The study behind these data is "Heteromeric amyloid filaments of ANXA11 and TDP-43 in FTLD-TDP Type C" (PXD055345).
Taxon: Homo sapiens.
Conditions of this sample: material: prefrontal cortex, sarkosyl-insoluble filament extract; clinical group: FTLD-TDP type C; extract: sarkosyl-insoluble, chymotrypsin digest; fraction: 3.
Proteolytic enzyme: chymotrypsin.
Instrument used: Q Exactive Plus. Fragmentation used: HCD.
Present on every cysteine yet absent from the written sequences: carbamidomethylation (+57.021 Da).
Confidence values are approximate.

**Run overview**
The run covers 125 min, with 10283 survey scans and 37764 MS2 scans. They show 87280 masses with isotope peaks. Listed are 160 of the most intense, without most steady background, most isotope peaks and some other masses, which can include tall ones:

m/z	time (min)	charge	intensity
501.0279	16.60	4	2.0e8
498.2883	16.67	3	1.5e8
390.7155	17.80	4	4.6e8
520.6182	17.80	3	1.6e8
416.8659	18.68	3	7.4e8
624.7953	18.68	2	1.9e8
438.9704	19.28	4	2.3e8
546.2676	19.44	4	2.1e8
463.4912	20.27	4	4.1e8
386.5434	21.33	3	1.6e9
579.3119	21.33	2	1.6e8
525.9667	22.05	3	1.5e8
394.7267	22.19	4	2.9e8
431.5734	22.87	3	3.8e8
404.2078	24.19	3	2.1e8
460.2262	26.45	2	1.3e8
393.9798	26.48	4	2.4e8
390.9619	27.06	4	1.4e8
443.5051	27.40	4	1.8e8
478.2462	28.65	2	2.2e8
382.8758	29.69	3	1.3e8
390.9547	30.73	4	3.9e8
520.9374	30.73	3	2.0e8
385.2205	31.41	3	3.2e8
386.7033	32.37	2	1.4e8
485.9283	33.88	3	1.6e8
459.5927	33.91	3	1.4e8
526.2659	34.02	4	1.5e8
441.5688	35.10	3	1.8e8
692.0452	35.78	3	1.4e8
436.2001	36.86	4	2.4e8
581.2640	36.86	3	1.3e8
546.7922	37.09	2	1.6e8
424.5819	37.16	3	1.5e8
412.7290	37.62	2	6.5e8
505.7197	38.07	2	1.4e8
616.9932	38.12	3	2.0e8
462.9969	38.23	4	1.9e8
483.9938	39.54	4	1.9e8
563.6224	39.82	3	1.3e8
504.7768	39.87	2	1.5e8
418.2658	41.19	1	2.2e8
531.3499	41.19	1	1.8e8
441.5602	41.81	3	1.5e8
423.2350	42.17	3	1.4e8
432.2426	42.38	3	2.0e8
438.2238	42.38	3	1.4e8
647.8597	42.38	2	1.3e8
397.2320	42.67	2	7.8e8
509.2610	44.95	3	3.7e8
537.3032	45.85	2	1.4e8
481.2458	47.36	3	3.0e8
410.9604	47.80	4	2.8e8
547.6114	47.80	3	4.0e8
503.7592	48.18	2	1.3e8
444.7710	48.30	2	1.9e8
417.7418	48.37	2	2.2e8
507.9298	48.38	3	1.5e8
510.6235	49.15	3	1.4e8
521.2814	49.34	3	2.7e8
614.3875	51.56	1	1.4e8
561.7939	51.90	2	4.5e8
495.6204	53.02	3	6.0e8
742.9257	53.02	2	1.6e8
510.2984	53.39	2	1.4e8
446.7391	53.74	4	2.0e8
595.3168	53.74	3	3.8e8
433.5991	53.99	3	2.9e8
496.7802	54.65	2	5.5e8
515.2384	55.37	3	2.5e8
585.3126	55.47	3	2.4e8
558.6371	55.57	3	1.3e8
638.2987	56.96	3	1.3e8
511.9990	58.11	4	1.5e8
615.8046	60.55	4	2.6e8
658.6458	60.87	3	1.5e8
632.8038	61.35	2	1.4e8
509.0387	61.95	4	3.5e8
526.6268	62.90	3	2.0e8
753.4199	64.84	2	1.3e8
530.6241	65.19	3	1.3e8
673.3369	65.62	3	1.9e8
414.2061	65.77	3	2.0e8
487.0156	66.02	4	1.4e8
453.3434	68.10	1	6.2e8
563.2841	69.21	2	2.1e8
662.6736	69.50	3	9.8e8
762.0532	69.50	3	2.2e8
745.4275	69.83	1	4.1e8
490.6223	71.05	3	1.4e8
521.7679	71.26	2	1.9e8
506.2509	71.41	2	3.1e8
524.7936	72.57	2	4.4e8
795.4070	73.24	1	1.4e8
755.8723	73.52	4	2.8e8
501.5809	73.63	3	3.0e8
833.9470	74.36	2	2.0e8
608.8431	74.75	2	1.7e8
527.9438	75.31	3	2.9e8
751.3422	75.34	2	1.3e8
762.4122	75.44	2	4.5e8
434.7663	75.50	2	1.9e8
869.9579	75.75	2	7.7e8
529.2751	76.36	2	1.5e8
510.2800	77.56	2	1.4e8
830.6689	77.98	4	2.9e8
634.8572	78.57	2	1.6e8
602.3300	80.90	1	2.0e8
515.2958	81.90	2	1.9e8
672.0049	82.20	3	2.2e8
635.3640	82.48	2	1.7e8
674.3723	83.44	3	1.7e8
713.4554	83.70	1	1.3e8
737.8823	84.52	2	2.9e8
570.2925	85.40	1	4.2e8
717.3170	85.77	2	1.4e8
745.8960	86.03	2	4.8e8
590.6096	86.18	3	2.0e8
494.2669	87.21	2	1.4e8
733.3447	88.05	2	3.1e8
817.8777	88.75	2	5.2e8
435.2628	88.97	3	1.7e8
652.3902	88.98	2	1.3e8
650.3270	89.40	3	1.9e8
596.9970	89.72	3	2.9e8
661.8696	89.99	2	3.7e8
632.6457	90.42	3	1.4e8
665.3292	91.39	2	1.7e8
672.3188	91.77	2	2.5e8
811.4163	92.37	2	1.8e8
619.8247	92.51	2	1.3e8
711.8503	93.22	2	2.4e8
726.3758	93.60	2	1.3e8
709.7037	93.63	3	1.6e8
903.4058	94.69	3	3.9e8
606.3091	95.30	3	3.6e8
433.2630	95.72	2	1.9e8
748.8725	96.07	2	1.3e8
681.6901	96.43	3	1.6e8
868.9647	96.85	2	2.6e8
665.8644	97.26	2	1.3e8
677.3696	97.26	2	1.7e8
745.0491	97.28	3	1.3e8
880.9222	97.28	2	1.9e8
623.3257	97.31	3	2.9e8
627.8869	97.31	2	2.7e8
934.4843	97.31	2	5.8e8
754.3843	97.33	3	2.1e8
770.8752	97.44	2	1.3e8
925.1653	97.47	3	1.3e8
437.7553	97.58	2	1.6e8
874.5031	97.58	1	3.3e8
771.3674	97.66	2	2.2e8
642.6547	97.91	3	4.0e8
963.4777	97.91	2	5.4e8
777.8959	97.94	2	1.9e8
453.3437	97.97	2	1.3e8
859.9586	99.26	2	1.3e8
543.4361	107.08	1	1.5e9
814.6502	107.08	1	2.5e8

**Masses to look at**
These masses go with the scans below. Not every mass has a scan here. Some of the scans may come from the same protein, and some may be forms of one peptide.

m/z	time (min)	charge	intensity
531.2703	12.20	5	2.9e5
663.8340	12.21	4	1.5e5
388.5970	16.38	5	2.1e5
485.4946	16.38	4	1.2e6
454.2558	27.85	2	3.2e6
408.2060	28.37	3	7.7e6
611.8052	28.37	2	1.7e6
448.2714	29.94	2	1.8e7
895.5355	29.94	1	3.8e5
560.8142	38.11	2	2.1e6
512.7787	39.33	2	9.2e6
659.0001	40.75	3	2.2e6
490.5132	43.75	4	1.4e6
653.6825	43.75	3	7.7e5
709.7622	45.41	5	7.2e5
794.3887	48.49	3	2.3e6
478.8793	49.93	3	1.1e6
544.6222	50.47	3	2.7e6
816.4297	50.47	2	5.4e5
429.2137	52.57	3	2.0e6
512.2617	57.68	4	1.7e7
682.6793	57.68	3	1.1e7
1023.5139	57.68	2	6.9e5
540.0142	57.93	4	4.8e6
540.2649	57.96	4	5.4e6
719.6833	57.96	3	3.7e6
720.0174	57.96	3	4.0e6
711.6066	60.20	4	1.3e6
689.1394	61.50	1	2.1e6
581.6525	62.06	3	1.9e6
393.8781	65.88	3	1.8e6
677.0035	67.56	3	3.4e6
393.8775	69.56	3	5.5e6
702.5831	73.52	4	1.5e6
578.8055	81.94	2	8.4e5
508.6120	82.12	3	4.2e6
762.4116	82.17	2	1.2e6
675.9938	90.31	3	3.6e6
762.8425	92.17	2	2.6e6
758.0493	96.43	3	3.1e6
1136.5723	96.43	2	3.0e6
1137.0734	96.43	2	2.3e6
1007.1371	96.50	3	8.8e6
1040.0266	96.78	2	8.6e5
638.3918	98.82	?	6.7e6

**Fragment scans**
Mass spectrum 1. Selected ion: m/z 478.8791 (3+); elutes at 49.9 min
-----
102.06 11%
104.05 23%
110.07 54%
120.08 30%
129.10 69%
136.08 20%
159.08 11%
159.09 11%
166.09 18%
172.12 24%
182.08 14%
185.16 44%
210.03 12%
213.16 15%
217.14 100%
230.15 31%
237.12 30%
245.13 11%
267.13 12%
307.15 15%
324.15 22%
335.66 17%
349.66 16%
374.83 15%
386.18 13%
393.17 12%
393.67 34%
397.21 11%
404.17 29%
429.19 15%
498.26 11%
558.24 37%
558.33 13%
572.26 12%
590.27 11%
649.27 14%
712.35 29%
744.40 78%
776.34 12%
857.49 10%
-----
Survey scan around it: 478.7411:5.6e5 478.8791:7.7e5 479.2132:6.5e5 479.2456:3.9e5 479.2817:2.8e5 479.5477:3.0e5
Top candidate: CRSPGTGEWHTF, probability 99%
Assigned peaks:
imm(H) 110.07
b5 558.24
imm(F) 120.08
b3 404.17
y1 166.09
b7-H2O++ 349.66
y3-H2O 386.18
y4-H2O 572.26
y2 267.13
y6 776.34
y4 590.27
imm(W) 159.09
imm(E) 102.06
b2++ 159.08

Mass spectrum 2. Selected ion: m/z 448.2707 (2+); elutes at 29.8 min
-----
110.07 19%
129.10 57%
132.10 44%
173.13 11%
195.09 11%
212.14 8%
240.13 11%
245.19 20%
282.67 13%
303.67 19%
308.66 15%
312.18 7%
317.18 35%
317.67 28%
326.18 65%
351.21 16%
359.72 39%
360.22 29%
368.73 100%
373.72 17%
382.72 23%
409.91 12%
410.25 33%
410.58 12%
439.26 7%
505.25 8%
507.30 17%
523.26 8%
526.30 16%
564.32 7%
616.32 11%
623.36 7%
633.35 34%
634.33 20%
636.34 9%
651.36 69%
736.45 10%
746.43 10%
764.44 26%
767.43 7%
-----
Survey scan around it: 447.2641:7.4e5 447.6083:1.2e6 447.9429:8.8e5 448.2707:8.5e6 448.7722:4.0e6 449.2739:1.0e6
Top candidate: KLQHGSIL, probability 99%
Assigned peaks:
b6 651.36
b6++ 326.18
y1 132.10
b6-H2O++ 317.18
b6-H2O 633.35
b6-NH3++ 317.67
b7 764.44
b7++ 382.72
y2 245.19
b6-NH3 634.33
imm(H) 110.07
b7-H2O++ 373.72
b4 507.30
y5 526.30
b5++ 282.67
internal HG 195.09
b7-H2O 746.43
a7 736.45
y6-H2O 636.34
a6 623.36
b5 564.32
precursor-H2O++ 439.26
y7 767.43

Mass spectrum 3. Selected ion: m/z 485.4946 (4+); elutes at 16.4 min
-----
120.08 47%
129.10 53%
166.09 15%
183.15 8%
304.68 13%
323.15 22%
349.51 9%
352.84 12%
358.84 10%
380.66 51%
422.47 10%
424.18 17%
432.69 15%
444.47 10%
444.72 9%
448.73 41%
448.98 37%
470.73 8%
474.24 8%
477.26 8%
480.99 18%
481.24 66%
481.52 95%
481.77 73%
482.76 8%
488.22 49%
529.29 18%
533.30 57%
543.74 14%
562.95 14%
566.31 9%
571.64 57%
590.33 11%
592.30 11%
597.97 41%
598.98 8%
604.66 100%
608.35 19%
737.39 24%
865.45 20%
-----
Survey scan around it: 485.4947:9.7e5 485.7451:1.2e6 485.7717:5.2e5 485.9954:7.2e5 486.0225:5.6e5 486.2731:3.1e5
Top candidate: RCRGDDSKVQEARKSF, probability 99%
Assigned peaks:
precursor-NH3++++ 481.24
b6++ 380.66
b8++ 488.22
imm(F) 120.08
y6 737.39
b5++ 323.15
y7 865.45
y5 608.35
precursor-H2O++++ 480.99
b7++ 424.18
y1 166.09
b14+++ 562.95
y5++ 304.68
y10++ 590.33
b9+++ 358.84
y8++ 482.76

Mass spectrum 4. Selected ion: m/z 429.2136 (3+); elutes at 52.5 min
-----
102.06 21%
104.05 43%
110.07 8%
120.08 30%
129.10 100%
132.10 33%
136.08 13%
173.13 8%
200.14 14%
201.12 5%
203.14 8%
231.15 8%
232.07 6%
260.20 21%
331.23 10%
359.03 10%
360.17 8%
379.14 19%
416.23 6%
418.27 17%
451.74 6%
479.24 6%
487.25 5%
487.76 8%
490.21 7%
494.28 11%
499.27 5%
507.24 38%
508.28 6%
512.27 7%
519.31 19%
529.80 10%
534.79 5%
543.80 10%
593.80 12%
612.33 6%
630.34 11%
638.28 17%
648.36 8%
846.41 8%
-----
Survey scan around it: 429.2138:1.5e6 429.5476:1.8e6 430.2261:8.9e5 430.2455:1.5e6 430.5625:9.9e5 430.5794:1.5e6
Top candidate: KCAFMETSAKL, probability 99%
Assigned peaks:
imm(M) 104.05
b4 507.24
y1 132.10
imm(F) 120.08
imm(E) 102.06
y2 260.20
internal CAF 379.14
y5 519.31
y4 418.27
b5 638.28
internal AK 200.14
y6-H2O 630.34
y3 331.23
y6 648.36
b3 360.17
b4-NH3 490.21
a4 479.24
internal CA 232.07
y4-NH3++ 201.12

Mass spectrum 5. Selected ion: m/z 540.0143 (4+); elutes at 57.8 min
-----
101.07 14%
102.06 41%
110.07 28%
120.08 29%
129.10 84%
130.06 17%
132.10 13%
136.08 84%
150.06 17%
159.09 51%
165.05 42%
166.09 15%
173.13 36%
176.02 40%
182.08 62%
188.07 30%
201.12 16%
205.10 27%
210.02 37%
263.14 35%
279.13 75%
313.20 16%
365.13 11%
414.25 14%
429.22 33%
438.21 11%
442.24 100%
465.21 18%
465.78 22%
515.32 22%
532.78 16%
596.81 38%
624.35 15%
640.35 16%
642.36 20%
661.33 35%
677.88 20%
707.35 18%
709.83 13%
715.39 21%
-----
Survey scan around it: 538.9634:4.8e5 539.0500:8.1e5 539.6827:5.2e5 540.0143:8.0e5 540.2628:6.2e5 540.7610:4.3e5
Top candidate: RGVEVTVGHEQEEGGKWPY, probability 99%
Assigned peaks:
b4 442.24
imm(Y) 136.08
y2 279.13
y1 182.08
imm(W) 159.09
imm(E) 102.06
b11++ 596.81
internal VT-CO 173.13
b12++ 661.33
internal GGKW 429.22
imm(H) 110.07
b6 642.36
y3 465.21
y6 707.35
b10++ 532.78
internal VT 201.12
b3 313.20
b6-H2O 624.35
imm(Q) 101.07
a4 414.25

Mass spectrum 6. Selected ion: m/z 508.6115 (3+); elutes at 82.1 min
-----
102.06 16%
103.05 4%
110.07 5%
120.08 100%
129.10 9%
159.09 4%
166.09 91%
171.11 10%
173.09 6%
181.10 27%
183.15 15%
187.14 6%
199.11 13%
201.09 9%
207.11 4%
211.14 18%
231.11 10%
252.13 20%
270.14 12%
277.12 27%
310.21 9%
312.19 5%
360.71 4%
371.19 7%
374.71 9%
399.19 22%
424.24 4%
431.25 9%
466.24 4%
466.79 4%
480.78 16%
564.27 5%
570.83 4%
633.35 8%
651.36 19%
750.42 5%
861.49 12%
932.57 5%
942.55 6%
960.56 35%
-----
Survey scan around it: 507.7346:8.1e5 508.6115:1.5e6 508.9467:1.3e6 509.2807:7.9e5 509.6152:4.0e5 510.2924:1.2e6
Top candidate: GKHGGTIPIVPTAEF, probability 90%
Assigned peaks:
imm(F) 120.08
y1 166.09
b10 960.56
y2-H2O 277.12
internal PT-H2O 181.10
internal PTAE 399.19
internal PTA-H2O 252.13
b7 651.36
internal IP 211.14
imm(E) 102.06
b10++ 480.78
internal IP-CO 183.15
internal PT 199.11
b9 861.49
internal PTA 270.14
internal PT-CO 171.11
b9++ 431.25
internal AE 201.09
b8++ 374.71
internal PIV 310.21
b7-H2O 633.35
b10-H2O 942.55
internal TA 173.09
a10 932.57
y5 564.27
imm(H) 110.07
b12-H2O++ 570.83

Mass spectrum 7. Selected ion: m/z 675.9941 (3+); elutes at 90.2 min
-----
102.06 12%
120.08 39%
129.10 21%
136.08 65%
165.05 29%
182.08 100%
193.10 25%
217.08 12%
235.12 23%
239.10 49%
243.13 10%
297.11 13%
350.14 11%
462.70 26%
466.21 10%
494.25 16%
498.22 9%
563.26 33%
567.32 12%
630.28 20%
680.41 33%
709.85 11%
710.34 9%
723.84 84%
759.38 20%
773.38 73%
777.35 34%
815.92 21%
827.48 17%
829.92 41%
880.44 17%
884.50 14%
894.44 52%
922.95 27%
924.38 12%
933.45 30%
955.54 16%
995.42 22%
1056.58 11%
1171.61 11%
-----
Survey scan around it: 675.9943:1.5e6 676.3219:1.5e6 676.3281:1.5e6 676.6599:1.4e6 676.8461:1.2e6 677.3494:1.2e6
Top candidate: SFPIRRDDGSWEVIEGY, probability 90%
Assigned peaks:
y1 182.08
b12++ 723.84
b13++ 773.38
imm(Y) 136.08
b15++ 894.44
y2 239.10
b14++ 829.92
imm(F) 120.08
b16++ 922.95
b8++ 494.25
imm(E) 102.06
y3-H2O 350.14
internal IE 243.13

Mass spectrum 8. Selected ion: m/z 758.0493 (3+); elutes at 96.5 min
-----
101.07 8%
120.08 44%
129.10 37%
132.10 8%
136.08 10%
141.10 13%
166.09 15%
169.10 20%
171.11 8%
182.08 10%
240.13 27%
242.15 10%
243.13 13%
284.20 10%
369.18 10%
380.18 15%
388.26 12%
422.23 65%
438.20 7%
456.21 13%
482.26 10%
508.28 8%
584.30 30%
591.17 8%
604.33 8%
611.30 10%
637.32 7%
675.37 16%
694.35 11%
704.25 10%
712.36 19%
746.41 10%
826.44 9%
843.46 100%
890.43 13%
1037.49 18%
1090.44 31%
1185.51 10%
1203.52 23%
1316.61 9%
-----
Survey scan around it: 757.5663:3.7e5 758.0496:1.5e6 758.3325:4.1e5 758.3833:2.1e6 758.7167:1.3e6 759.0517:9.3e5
Top candidate: EGSILEADCDILIPAASEKQL, probability 90%
Assigned peaks:
y8 843.46
y8++ 422.23
b10 1090.44
internal PAASEK 584.30
internal PAA 240.13
b11 1203.52
internal PA 169.10
y6 675.37
internal PAASE 456.21
y2-NH3 243.13
internal PA-CO 141.10
y3 388.26
b6-H2O 611.30
y2-H2O 242.15
y7 746.41
b4-H2O 369.18
b5-H2O 482.26
b11-H2O 1185.51
b12 1316.61
imm(Q) 101.07
y5 604.33
y1 132.10

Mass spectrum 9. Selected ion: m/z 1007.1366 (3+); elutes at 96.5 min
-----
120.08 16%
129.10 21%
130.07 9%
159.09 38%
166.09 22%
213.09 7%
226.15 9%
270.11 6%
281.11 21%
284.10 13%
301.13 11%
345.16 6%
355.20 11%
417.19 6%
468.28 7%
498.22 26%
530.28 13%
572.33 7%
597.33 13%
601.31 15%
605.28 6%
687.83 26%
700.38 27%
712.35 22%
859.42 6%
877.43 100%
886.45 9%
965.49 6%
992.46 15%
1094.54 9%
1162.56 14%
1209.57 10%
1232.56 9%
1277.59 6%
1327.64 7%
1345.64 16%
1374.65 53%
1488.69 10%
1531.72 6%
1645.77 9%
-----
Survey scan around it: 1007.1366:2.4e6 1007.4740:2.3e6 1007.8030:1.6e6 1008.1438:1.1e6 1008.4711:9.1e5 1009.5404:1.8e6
Top candidate: GAKCIAVGESDGSIWNPDGIDPKELEDF, probability 99%
Assigned peaks:
y7 877.43
y12 1374.65
imm(W) 159.09
b7 700.38
y12++ 687.83
internal PDGID 498.22
internal PKELED 712.35
y1 166.09
y2 281.11
b14 1345.64
b3-H2O++ 120.08
b6 601.31
y8 992.46
y10 1162.56
b5 530.28
internal PKELE 597.33
internal PKE 355.20
internal WN 301.13
y13 1488.69
b16 1645.77
b13 1232.56
b9 886.45
internal PK 226.15
internal PD 213.09
b14-H2O 1327.64
internal PKEL 468.28
y11 1277.59
y7-H2O 859.42
internal PDG 270.11
b4 417.19
internal CIA 345.16
b15 1531.72

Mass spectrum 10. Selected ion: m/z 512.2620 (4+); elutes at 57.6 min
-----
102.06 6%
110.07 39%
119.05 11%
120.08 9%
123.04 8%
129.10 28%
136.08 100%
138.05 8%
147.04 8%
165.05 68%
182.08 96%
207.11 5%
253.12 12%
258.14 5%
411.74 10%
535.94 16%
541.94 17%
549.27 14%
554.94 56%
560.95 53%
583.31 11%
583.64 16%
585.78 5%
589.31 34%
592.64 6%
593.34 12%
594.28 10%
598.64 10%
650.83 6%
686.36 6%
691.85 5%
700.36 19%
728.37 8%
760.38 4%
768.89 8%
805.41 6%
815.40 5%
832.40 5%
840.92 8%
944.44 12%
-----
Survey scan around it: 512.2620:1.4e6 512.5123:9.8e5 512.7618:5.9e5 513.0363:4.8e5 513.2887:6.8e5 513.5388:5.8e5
Top candidate: QDRISGASEKDIVHSGLAY, probability 99%
Assigned peaks:
imm(Y) 136.08
y1 182.08
b16+++ 560.95
imm(H) 110.07
b13++ 700.36
b15+++ 541.94
y2 253.12
b9 944.44
b17+++ 598.64
b11++ 594.28
b14++ 768.89
b7 728.37
b16++ 840.92
b12++ 650.83
imm(E) 102.06
b13-NH3++ 691.85
b8 815.40
internal EK 258.14
b11-NH3++ 585.78
b16-NH3++ 832.40
b14-NH3++ 760.38

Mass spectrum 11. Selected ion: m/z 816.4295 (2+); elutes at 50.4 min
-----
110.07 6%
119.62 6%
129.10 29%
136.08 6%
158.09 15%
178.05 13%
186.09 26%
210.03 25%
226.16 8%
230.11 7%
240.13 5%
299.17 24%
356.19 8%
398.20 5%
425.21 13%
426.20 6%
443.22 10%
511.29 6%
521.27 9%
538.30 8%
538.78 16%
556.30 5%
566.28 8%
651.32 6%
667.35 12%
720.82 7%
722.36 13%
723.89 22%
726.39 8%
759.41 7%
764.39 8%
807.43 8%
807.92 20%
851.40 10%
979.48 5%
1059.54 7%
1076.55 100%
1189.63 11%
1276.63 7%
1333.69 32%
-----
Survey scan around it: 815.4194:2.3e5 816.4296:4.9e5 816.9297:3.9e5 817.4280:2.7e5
Top candidate: NALGSLPKEAARQNY, probability 99%
Assigned peaks:
y9 1076.55
y12 1333.69
b2 186.09
b3 299.17
y13++ 723.89
precursor-NH3++ 807.92
y9++ 538.78
a2 158.09
b5-H2O 425.21
y6 722.36
y12++ 667.35
y10 1189.63
y7 851.40
b5 443.22
internal PK 226.16
b4 356.19
precursor-H2O++ 807.43
b6-H2O 538.30
y14++ 759.41
imm(Y) 136.08
y5 651.32
y7++ 426.20
b6 556.30

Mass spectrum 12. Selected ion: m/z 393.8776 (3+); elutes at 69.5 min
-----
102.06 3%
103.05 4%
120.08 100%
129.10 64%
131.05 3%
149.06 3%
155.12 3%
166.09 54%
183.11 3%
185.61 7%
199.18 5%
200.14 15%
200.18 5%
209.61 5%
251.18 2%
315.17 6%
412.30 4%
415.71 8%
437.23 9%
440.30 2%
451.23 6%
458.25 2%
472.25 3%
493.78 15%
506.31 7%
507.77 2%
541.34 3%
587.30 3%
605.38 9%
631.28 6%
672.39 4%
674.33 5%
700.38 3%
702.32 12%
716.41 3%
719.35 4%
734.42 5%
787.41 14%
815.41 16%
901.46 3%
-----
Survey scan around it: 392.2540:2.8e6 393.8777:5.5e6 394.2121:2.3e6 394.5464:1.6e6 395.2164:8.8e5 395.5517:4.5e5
Top candidate: EGEKMVRALF, probability 85%; else none of these, probability 15%
Assigned peaks:
imm(F) 120.08
y1 166.09
y5 605.38
b7++ 415.71
y4 506.31
b8++ 451.23
internal GEK 315.17
a1 102.06
b8 901.46
b9++ 507.77
internal MVRA 458.25
internal VRAL 440.30

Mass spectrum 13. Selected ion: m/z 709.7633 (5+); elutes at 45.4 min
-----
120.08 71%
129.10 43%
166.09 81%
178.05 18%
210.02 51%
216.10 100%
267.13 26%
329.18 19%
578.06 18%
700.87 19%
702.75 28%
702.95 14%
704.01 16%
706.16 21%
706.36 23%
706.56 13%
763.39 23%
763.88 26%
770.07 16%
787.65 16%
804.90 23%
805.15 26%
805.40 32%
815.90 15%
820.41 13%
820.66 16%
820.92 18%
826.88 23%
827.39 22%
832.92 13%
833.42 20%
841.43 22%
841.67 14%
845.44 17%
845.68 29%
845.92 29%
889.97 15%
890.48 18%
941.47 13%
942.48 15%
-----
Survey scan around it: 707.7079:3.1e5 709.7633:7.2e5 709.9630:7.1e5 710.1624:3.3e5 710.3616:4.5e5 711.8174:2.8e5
Top candidate: TNLTQGAKEHEEAENITEGKKKPTKTPQMGTF as its M+1 isotope, probability 60%; else none of these, probability 40%
Assigned peaks:
b2 216.10
y1 166.09
imm(F) 120.08
y2 267.13
precursor-NH3^5 isotope 706.36
b15++ 826.88
precursor-NH3^5 706.16
b3 329.18
b23+++ 845.44
y16++ 889.97
precursor-NH3^5 2nd isotope 706.56

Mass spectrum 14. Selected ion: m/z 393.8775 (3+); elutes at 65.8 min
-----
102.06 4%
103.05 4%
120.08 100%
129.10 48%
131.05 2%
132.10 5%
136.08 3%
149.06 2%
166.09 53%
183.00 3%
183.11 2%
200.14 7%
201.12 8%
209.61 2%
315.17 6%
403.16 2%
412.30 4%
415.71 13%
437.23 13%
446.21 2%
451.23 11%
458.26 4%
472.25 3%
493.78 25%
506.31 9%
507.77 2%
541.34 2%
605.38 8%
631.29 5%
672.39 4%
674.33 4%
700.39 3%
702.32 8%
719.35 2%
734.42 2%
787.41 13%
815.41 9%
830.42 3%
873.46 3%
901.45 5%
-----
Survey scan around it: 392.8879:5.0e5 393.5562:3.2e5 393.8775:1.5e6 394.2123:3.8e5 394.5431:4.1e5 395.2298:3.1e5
Top candidate: MEAGSVVRAIF, probability 99%
Assigned peaks:
imm(F) 120.08
y1 166.09
b8++ 415.71
b9++ 451.23
y4 506.31
y5 605.38
internal AGSV 315.17
b9 901.45
imm(E) 102.06
a9 873.46
b8 830.42
b10++ 507.77

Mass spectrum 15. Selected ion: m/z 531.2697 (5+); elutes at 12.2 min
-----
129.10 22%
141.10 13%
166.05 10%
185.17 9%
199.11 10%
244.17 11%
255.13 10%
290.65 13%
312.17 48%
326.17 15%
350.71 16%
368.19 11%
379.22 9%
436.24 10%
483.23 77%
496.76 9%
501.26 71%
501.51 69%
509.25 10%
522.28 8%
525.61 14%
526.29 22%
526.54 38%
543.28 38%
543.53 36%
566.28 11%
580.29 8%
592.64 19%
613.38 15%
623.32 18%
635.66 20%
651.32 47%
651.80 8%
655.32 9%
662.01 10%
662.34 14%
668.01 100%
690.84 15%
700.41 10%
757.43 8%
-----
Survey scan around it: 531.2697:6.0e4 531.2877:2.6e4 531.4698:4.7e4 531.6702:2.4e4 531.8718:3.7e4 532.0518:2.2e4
Top candidate: GGPRDPAPEKSRASSSGGSGGGSGGRVPK, probability 90%
Assigned peaks:
y22+++ 668.01
b5 483.23
b7 651.32
y1-H2O 129.10
y21+++ 635.66
y20+++ 592.64
y7++ 350.71
y6 613.38
b7++ 326.17
b6++ 290.65
y2 244.17
y7 700.41
y10++ 436.24
y8++ 379.22
y8 757.43
b6 580.29

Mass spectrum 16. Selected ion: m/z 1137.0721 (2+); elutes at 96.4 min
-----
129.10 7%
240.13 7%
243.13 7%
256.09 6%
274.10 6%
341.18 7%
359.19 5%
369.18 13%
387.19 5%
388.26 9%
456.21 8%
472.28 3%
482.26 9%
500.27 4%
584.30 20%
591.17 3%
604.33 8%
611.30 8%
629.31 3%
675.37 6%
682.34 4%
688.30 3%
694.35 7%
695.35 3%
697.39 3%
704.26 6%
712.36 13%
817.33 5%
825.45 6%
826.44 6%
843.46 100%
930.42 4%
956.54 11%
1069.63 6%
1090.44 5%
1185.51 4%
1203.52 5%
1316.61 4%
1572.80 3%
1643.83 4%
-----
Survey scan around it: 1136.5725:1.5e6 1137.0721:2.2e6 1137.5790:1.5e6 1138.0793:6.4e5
Top candidate: EGSILEADCDILIPAASEKQL as its M+1 isotope, probability 99%
Assigned peaks:
y8 843.46
internal PAASEK 584.30
b4-H2O 369.18
y9 956.54
y3 388.26
b5-H2O 482.26
y5 604.33
internal PAASE 456.21
b6-H2O 611.30
internal PAA 240.13
y2-NH3 243.13
y8-H2O 825.45
y10 1069.63
y6 675.37
b3 274.10
b3-H2O 256.09
y8-NH3 826.44
b4 387.19
b10 1090.44
b11 1203.52
a4 359.19
b11-H2O 1185.51
b12 1316.61
b7-H2O 682.34
y15 1643.83
b5 500.27
a5 472.28
b6 629.31
y14 1572.80

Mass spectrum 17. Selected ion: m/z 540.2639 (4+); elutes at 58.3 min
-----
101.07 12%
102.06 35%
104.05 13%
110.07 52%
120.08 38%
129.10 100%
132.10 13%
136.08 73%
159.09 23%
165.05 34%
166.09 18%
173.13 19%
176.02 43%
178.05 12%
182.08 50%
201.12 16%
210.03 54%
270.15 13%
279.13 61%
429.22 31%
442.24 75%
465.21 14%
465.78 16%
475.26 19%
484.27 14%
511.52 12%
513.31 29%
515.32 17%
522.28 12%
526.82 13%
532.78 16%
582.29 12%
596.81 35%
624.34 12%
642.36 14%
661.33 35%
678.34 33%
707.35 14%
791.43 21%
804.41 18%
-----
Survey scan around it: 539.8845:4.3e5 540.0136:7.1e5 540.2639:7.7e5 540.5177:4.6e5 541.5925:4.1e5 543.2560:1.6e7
Top candidate: RGVEVTVGHEQEEGGKWPY as its M+1 isotope, probability 99%
Assigned peaks:
b4 442.24
imm(Y) 136.08
y2 279.13
imm(H) 110.07
y1 182.08
b12++ 661.33
imm(E) 102.06
b11++ 596.81
internal GGKW 429.22
imm(W) 159.09
internal VT-CO 173.13
internal VT 201.12
b10++ 532.78
y3 465.21
y6 707.35
b6 642.36
imm(Q) 101.07
b6-H2O 624.34

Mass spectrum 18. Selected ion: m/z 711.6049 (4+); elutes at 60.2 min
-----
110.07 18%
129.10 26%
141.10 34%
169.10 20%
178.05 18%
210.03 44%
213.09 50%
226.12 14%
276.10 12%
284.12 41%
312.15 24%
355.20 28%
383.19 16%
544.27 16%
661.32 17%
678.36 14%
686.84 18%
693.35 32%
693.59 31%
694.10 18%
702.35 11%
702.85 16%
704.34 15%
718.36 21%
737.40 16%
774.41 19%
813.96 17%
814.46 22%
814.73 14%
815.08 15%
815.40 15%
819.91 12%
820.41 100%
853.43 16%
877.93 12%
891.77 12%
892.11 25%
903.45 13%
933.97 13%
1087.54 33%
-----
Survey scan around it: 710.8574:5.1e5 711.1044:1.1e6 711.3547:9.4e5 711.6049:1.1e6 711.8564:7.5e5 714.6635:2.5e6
Top candidate: APDVPQMHVIDHTKGQPSEGESRNVL as its M+2 isotope, probability 90%
Assigned peaks:
y22+++ 820.41
internal PD 213.09
b3 284.12
a2 141.10
y10 1087.54
y25++++ 693.35
a4 355.20
y24+++ isotope 892.11
internal PDV 312.15
b2 169.10
y7 774.41
imm(H) 110.07
y10++ 544.27
b4 383.19
y23+++ 853.43
internal PQ 226.12
y8 903.45
y17++ 933.97
y24+++ 891.77
y15++ 819.91

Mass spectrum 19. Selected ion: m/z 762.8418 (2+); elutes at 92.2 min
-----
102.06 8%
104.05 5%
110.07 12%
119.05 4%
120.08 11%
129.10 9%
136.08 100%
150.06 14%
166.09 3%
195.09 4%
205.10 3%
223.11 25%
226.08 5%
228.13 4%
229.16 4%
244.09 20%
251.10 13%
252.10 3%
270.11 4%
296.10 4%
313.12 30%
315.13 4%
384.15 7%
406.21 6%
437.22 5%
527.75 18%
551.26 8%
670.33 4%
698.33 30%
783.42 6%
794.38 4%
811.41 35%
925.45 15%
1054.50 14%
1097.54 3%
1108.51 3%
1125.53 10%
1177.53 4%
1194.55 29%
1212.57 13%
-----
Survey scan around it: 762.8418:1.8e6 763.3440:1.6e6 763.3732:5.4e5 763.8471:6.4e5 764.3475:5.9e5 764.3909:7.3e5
Top candidate: HGIENFINEASYM, probability 99%
Assigned peaks:
imm(Y) 136.08
b7 811.41
b6 698.33
y2 313.12
b11-H2O 1194.55
internal SY-CO 223.11
internal EN 244.09
b9++ 527.75
b8 925.45
b9 1054.50
y1 150.06
b11 1212.57
internal SY 251.10
imm(H) 110.07
imm(F) 120.08
b10 1125.53
b5 551.26
imm(E) 102.06
b7++ 406.21
a7 783.42
b4 437.22
internal EN-H2O 226.08
imm(M) 104.05
a6 670.33
b7-NH3 794.38
b2 195.09
internal NEA 315.13
internal IN 228.13
b10-NH3 1108.51
a10 1097.54

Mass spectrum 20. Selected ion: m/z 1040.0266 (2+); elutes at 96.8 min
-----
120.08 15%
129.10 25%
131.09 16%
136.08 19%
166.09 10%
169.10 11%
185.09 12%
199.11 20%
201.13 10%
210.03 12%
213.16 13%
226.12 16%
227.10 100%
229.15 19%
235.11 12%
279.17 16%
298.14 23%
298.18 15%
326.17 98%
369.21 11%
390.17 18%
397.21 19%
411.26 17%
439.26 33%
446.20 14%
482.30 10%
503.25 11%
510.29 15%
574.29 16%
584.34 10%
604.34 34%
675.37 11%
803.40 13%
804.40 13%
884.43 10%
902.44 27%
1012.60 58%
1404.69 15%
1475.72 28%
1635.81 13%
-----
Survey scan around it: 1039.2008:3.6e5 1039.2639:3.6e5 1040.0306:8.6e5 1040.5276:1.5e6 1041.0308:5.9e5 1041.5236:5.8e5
Top candidate: IDKQVCGTPEYIAPEVIF, probability 90%
Assigned peaks:
internal PEV 326.17
y5 604.34
internal PEVI 439.26
b13 1475.72
b8 902.44
internal APE 298.14
internal APEV 397.21
imm(Y) 136.08
internal PEY 390.17
internal PEYIA 574.29
y2 279.17
imm(F) 120.08
b12 1404.69
internal PEYI 503.25
y6 675.37
a2 201.13
y1 166.09
b5 584.34
b8-H2O 884.43

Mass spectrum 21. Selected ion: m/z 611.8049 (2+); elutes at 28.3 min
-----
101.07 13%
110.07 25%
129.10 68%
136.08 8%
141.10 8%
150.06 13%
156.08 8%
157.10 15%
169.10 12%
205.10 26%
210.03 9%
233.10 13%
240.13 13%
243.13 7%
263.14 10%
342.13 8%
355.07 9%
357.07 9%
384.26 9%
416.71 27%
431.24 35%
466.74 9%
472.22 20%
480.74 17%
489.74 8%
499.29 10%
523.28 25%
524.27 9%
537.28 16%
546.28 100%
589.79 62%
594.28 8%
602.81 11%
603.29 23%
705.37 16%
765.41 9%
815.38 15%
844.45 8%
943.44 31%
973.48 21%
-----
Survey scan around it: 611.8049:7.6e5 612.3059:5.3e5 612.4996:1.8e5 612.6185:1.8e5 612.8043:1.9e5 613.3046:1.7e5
Top candidate: TMERSARQIM, probability 99%
Assigned peaks:
y7++ 431.24
b8-NH3 943.44
b7++ 416.71
a2 205.10
precursor-NH3++ 603.29
y8-NH3 973.48
b8-NH3++ 472.22
b8++ 480.74
b9++ 537.28
y6 705.37
b7-NH3 815.38
imm(Q) 101.07
b2 233.10
y1 150.06
y2 263.14
y7-NH3 844.45

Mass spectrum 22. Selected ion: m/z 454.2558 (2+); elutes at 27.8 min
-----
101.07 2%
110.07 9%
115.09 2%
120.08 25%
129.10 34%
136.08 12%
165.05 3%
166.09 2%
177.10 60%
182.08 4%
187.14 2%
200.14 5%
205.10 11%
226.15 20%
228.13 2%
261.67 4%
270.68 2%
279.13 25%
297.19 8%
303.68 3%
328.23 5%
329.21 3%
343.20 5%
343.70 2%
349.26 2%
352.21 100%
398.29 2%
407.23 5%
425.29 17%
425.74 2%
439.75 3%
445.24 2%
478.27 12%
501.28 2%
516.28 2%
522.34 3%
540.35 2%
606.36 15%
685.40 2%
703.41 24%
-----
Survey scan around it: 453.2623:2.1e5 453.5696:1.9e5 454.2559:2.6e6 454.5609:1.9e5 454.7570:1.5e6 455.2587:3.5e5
Top candidate: GFPKAKPY, probability 99%
Assigned peaks:
y6++ 352.21
a2 177.10
imm(F) 120.08
y2 279.13
y6 703.41
internal PK 226.15
internal PKAK 425.29
y5 606.36
y4 478.27
imm(Y) 136.08
b2 205.10
internal PKA 297.19
internal KAK 328.23
internal KA 200.14
y3 407.23
y1 182.08
internal PKAKP 522.34
y5++ 303.68
b5 501.28
y7++ 425.74
y6-NH3++ 343.70

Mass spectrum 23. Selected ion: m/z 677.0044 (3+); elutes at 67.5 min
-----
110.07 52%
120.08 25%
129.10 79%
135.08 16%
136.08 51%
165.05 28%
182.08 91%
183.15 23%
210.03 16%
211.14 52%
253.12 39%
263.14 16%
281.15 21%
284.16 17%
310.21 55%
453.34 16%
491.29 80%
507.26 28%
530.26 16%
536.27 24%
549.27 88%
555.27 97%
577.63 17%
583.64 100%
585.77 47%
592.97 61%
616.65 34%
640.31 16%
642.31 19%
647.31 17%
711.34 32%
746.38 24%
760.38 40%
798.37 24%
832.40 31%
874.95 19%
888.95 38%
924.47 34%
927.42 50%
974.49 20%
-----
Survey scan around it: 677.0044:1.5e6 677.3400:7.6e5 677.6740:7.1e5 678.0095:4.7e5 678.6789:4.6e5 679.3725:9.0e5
Compared with scan 10, this peptide measures about 17.03 Da lighter. The peaks in common include that scan's y1 and y2. Moved by the same mass, divided by the ion's charge: scan 10's b7 to 711.34, b8 to 798.37, b9 to 927.42, b11++ to 585.77, b12++ to 642.31.
Top candidate: (pyro)-QDRISGASEKDIVHSGLAY, probability 99%
Assigned peaks:
y1 182.08
imm(H) 110.07
imm(Y) 136.08
b9 927.42
b11++ 585.77
b14++ 760.38
y2 253.12
b17++ 888.95
b18++ 924.47
b7 711.34
b16++ 832.40
y7 746.38
b8 798.37
y9 974.49
b12++ 642.31
y6 647.31
b6 640.31

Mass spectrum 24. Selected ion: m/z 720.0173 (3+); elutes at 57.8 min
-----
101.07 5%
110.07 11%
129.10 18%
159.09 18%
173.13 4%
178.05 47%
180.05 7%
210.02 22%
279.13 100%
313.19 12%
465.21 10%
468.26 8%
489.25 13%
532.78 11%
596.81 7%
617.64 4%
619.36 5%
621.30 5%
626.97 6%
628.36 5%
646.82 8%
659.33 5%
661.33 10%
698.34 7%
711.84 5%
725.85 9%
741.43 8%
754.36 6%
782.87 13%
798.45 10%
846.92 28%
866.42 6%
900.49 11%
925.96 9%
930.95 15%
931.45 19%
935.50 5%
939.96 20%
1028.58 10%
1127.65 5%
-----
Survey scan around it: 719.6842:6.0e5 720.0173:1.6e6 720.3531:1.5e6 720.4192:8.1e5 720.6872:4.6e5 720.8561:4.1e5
Top candidate: RGVEVTVGHEQEEGGKWPY as its M+1 isotope, probability 99%
Assigned peaks:
y2 279.13
b16++ 846.92
b17++ 939.96
b17-NH3++ 931.45
imm(W) 159.09
b17-H2O++ 930.95
b15++ 782.87
b10++ 532.78
imm(H) 110.07
b8 798.45
y3 465.21
b12++ 661.33
b13++ 725.85
b7 741.43
b9++ 468.26
b11++ 596.81
b14++ 754.36
b9 935.50
imm(Q) 101.07

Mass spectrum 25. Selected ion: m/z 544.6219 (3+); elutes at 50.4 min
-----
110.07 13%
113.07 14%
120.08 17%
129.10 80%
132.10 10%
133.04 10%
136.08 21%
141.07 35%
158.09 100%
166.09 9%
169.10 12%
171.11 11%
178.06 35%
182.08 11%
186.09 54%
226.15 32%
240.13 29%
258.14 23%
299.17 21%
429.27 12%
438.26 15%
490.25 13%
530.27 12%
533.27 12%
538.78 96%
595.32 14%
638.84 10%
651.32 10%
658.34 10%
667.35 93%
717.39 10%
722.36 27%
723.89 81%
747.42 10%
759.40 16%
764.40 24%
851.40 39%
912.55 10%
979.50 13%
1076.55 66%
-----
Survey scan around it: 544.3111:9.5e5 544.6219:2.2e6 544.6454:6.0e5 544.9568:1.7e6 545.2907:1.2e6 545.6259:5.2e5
Same neutral mass as scan 11, at another charge and at about the same time. The peaks in common include scan 11's y5, y6, y7, y9, y9++, y12++, y13++ and y14++.
Top candidate: NALGSLPKEAARQNY, probability 99%
Assigned peaks:
a2 158.09
y9++ 538.78
y12++ 667.35
y13++ 723.89
y9 1076.55
b2 186.09
y7 851.40
internal PK 226.15
internal KE-H2O 240.13
y6 722.36
internal KE 258.14
imm(Y) 136.08
b3 299.17
y14++ 759.40
y10++ 595.32
y8 979.50
y8++ 490.25
y9-NH3++ 530.27
y1 182.08
internal LG 171.11
y5 651.32
y11++ 638.84
y12-H2O++ 658.34

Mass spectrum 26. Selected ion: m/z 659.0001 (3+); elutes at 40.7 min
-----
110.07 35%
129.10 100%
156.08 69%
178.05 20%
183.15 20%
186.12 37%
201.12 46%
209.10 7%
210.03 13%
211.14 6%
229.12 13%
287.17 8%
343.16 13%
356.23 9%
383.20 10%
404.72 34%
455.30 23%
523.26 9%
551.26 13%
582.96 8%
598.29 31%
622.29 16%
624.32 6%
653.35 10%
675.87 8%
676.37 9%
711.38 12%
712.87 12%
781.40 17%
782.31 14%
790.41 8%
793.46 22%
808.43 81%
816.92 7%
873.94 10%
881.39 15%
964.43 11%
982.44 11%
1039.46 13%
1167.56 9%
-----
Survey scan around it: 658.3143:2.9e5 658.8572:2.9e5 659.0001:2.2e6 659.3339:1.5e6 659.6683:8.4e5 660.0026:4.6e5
Top candidate: DINAHACVTGKPISQGGIH, probability 99%
Assigned peaks:
y8 808.43
y1 156.08
a2 201.12
internal GK 186.12
imm(H) 110.07
y8++ 404.72
y6 598.29
internal PI-CO 183.15
y15++ 781.40
b6 622.29
b8 881.39
b5 551.26
b3 343.16
b2 229.12
b10 1039.46
y14++ 712.87
y7 711.38
b9 982.44
b9-H2O 964.43
y4 383.20
y17++ 873.94
b11 1167.56
a5 523.26
internal TGK 287.17
y17+++ 582.96
y16++ 816.92
internal AH 209.10
internal PI 211.14

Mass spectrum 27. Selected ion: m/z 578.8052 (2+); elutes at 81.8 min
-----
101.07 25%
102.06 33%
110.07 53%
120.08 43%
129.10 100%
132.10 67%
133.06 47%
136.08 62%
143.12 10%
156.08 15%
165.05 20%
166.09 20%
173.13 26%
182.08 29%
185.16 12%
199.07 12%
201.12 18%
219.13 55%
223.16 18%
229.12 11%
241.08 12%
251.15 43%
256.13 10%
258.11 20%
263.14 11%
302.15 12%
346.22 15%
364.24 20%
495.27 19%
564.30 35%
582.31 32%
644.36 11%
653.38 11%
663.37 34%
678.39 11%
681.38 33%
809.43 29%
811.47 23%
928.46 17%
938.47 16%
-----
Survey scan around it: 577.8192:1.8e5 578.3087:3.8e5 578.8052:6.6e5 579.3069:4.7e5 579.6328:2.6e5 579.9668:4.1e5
Top candidate: HLLMSVQESL, probability 99%
Assigned peaks:
y1 132.10
y2 219.13
imm(H) 110.07
b2 251.15
b5-H2O 564.30
b6-H2O 663.37
imm(E) 102.06
b6 681.38
b5 582.31
b7 809.43
imm(Q) 101.07
internal QE 258.11
b3 364.24
b4 495.27
a2 223.16
y2-H2O 201.12
b8 938.47
b3-H2O 346.22
a6 653.38

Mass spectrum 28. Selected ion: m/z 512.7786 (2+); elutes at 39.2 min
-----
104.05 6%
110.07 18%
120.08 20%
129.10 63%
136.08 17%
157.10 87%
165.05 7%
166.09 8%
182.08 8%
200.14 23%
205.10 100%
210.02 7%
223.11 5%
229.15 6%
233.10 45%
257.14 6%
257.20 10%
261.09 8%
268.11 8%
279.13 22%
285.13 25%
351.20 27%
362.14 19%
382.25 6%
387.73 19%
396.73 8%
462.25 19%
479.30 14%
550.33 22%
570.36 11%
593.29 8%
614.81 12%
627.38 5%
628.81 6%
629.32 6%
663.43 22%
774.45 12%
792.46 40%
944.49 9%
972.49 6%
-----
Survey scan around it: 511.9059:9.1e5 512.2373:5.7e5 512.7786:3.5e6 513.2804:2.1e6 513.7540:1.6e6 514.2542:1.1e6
Top candidate: TMELAKKGF, probability 99%
Assigned peaks:
a2 205.10
b2 233.10
y7 792.46
y3 351.20
internal AK 200.14
y5 550.33
imm(F) 120.08
b3 362.14
y7-H2O++ 387.73
y8++ 462.25
y4 479.30
y7-H2O 774.45
internal KK 257.20
y7++ 396.73
internal ME 261.09
y1 166.09
imm(M) 104.05
y2 223.11

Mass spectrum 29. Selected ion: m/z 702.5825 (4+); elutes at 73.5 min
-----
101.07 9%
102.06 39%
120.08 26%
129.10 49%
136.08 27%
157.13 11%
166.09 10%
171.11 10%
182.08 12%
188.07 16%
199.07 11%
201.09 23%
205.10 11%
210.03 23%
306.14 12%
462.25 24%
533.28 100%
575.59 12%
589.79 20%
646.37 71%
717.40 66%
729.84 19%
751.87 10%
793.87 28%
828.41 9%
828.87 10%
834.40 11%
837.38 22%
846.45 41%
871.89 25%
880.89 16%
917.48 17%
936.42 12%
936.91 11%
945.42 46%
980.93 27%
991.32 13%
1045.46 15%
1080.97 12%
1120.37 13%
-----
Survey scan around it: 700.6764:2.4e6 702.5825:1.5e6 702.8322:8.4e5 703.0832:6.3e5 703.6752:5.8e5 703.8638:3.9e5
Top candidate: VGNKCDESPSREVQSSEAEALARTW as its M+1 isotope, probability 99%
Assigned peaks:
y4 533.28
y5 646.37
y6 717.40
a2 129.10
b17++ 945.42
y7 846.45
imm(E) 102.06
b14++ 793.87
b18++ 980.93
b16-H2O++ 871.89
y3 462.25
internal EA 201.09
b15++ 837.38
b13++ 729.84
y8 917.48
b16++ 880.89
b19++ 1045.46
b20++ 1080.97
b17-H2O++ 936.42
y2 306.14
y1 205.10
b23+++ 834.40
b17-NH3++ 936.91
b15-NH3++ 828.87
imm(Q) 101.07

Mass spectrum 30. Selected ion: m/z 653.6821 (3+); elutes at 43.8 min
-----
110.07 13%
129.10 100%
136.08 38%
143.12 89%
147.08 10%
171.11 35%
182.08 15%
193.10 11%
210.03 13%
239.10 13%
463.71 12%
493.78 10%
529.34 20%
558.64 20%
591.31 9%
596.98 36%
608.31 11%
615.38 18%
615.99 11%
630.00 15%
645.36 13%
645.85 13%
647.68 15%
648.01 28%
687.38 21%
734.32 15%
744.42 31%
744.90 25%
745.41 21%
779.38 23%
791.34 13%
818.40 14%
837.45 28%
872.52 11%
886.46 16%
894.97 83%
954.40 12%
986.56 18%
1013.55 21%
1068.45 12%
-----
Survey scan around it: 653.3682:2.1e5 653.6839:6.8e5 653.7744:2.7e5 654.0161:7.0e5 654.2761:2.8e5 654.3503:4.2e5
Top candidate: AVDGKDCKVNKEVERVL, probability 99%
Assigned peaks:
a2 143.12
y15++ 894.97
y15+++ 596.98
b2 171.11
y6 744.42
y14++ 837.45
precursor-NH3+++ 648.01
y12++ 744.90
y11++ 687.38
y14+++ 558.64
y8 986.56
y5 615.38
y15-NH3++ 886.46
y16+++ 630.00
precursor-H2O+++ 647.68
b11++ 608.31
y7 872.52
y8++ 493.78
Another precursor seems to contribute: GSGRGFGDGYNGY/2 at m/z 653.77, with y1 182.08, y2 239.10, b8 734.32, b9 791.34, b10 954.40, b11 1068.45

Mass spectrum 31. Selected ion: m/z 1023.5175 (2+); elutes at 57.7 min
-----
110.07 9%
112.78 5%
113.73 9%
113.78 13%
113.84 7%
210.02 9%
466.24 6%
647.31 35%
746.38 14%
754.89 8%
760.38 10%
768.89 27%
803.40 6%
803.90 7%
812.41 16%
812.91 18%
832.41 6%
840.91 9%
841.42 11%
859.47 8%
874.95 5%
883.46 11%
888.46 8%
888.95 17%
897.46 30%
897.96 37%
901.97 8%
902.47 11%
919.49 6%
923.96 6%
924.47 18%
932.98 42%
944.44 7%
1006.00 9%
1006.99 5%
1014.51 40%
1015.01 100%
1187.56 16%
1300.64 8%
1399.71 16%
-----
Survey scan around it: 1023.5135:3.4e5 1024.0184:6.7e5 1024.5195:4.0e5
Same neutral mass as scan 10, at another charge and at about the same time. Shared peaks include scan 10's b9, b14++ and b16++.
Top candidate: QDRISGASEKDIVHSGLAY, probability 99%
Assigned peaks:
precursor-NH3++ 1015.01
b18++ 932.98
precursor-H2O++ 1014.51
b17++ isotope 897.96
y6 647.31
b17++ 897.46
b14++ 768.89
b18-NH3++ 924.47
b15++ isotope 812.91
b17-NH3++ 888.95
b11 1187.56
b13 1399.71
b15++ 812.41
y7 746.38
y17++ isotope 902.47
b16++ isotope 841.42
b14-NH3++ 760.38
b16++ 840.91
imm(H) 110.07
b17-H2O++ 888.46
y17++ 901.97
y8 859.47
b12 1300.64
b9 944.44
b15-NH3++ 803.90
b18-H2O++ 923.96
b16-NH3++ 832.41
b15-H2O++ 803.40

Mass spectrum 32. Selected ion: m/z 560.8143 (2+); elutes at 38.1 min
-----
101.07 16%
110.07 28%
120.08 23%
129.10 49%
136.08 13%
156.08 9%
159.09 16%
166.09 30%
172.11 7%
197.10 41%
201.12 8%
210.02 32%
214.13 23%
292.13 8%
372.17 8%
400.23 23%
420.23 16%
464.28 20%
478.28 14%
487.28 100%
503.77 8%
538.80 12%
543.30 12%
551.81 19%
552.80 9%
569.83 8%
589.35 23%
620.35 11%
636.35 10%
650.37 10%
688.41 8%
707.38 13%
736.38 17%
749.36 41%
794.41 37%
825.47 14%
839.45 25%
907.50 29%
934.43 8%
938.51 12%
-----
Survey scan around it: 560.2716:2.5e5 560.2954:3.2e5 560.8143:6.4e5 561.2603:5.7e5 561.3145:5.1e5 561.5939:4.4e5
Top candidate: GRISATGRGVF, probability 99%
Assigned peaks:
b2-NH3 197.10
y8 794.41
y1 166.09
y9 907.50
b9-NH3 839.45
imm(F) 120.08
b2 214.13
b8++ 400.23
precursor-H2O++ 551.81
b9-NH3++ 420.23
y4 478.28
y7 707.38
b10-NH3 938.51
y6 636.35

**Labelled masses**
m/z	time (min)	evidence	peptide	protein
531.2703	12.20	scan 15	GGPRDPAPEKSRASSSGGSGGGSGGRVPK	MAST3
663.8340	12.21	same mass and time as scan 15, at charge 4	GGPRDPAPEKSRASSSGGSGGGSGGRVPK	MAST3
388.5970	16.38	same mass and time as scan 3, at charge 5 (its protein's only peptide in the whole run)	RCRGDDSKVQEARKSF	PLPP3 (rests on one peptide)
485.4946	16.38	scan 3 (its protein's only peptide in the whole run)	RCRGDDSKVQEARKSF	PLPP3 (rests on one peptide)
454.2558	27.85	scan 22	GFPKAKPY	GLUD1 (or a close relative)
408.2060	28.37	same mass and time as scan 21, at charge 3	TMERSARQIM	GLUD1 (or a close relative)
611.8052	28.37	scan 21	TMERSARQIM	GLUD1 (or a close relative)
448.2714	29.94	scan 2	KLQHGSIL	GLUD1 (or a close relative)
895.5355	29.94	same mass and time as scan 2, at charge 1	KLQHGSIL	GLUD1 (or a close relative)
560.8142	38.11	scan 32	GRISATGRGVF	GLUD1 (or a close relative)
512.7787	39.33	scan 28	TMELAKKGF	GLUD1 (or a close relative)
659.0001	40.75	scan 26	DINAHACVTGKPISQGGIH	GLUD1 (or a close relative)
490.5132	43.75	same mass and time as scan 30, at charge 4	AVDGKDCKVNKEVERVL	GATD3
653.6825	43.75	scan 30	AVDGKDCKVNKEVERVL	GATD3
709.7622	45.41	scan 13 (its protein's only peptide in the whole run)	TNLTQGAKEHEEAENITEGKKKPTKTPQMGTF as its M+1 isotope (uncertain)	SLC12A6, if the peptide is right (rests on one peptide)
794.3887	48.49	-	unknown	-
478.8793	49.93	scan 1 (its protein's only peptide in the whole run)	CRSPGTGEWHTF	USP2 (rests on one peptide)
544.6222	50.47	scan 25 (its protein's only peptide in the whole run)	NALGSLPKEAARQNY	ECI2 (rests on one peptide)
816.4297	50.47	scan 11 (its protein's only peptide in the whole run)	NALGSLPKEAARQNY	ECI2 (rests on one peptide)
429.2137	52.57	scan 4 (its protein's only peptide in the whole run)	KCAFMETSAKL	DIRAS2 (rests on one peptide)
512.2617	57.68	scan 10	QDRISGASEKDIVHSGLAY	GLUD1
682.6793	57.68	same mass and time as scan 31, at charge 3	QDRISGASEKDIVHSGLAY	GLUD1
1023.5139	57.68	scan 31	QDRISGASEKDIVHSGLAY	GLUD1
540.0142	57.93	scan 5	RGVEVTVGHEQEEGGKWPY	GATD3
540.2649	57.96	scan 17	RGVEVTVGHEQEEGGKWPY as its M+1 isotope	GATD3
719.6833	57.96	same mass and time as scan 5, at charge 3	RGVEVTVGHEQEEGGKWPY	GATD3
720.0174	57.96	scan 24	RGVEVTVGHEQEEGGKWPY as its M+1 isotope	GATD3
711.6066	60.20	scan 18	APDVPQMHVIDHTKGQPSEGESRNVL as its M+2 isotope	GATD3
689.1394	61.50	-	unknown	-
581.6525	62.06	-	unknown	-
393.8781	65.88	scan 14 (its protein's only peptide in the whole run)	MEAGSVVRAIF	DNMBP (rests on one peptide)
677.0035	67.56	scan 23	(pyro)-QDRISGASEKDIVHSGLAY	GLUD1
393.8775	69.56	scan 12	EGEKMVRALF	-
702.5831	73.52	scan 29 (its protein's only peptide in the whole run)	VGNKCDESPSREVQSSEAEALARTW as its M+1 isotope	DIRAS2 (rests on one peptide)
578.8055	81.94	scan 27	HLLMSVQESL	GLUD1
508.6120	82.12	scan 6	GKHGGTIPIVPTAEF	GLUD1 (or a close relative)
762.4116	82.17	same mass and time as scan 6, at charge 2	GKHGGTIPIVPTAEF	GLUD1 (or a close relative)
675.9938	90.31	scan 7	SFPIRRDDGSWEVIEGY	GLUD1 (or a close relative)
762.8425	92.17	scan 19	HGIENFINEASYM	GLUD1 (or a close relative)
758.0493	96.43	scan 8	EGSILEADCDILIPAASEKQL	GLUD1
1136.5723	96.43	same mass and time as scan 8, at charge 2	EGSILEADCDILIPAASEKQL	GLUD1
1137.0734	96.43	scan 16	EGSILEADCDILIPAASEKQL as its M+1 isotope	GLUD1
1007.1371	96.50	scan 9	GAKCIAVGESDGSIWNPDGIDPKELEDF	GLUD1 (or a close relative)
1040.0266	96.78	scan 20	IDKQVCGTPEYIAPEVIF	MAST3
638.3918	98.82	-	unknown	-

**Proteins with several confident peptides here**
- Scans 2, 6, 7, 8, 9, 10, 16, 19, 21, 22, 23, 26, 27, 28, 31 and 32: 13 peptides of Glutamate dehydrogenase 1, mitochondrial (GLUD1, P00367). These scans cover residues 119-135, 206-214, 248-290, 324-388, 465-474 and 479-522 of its 558 residues. 10 of the peptides could also come from a close relative.
- Scans 4 and 29: 2 peptides of GTP-binding protein Di-Ras2 (DIRAS2, Q96HU8). These scans cover residues 119-154 of its 199 residues.
- Scans 5, 17, 18, 24 and 30: 3 peptides of Glutamine amidotransferase-like class 1 domain-containing protein 3, mitochondrial (GATD3, P0DPI2). These scans cover residues 81-106, 147-163 and 188-206 of its 268 residues.
- Scans 15 and 20: 2 peptides of Microtubule-associated serine/threonine-protein kinase 3 (MAST3, O60307). These scans cover residues 536-553 and 867-895 of its 1309 residues.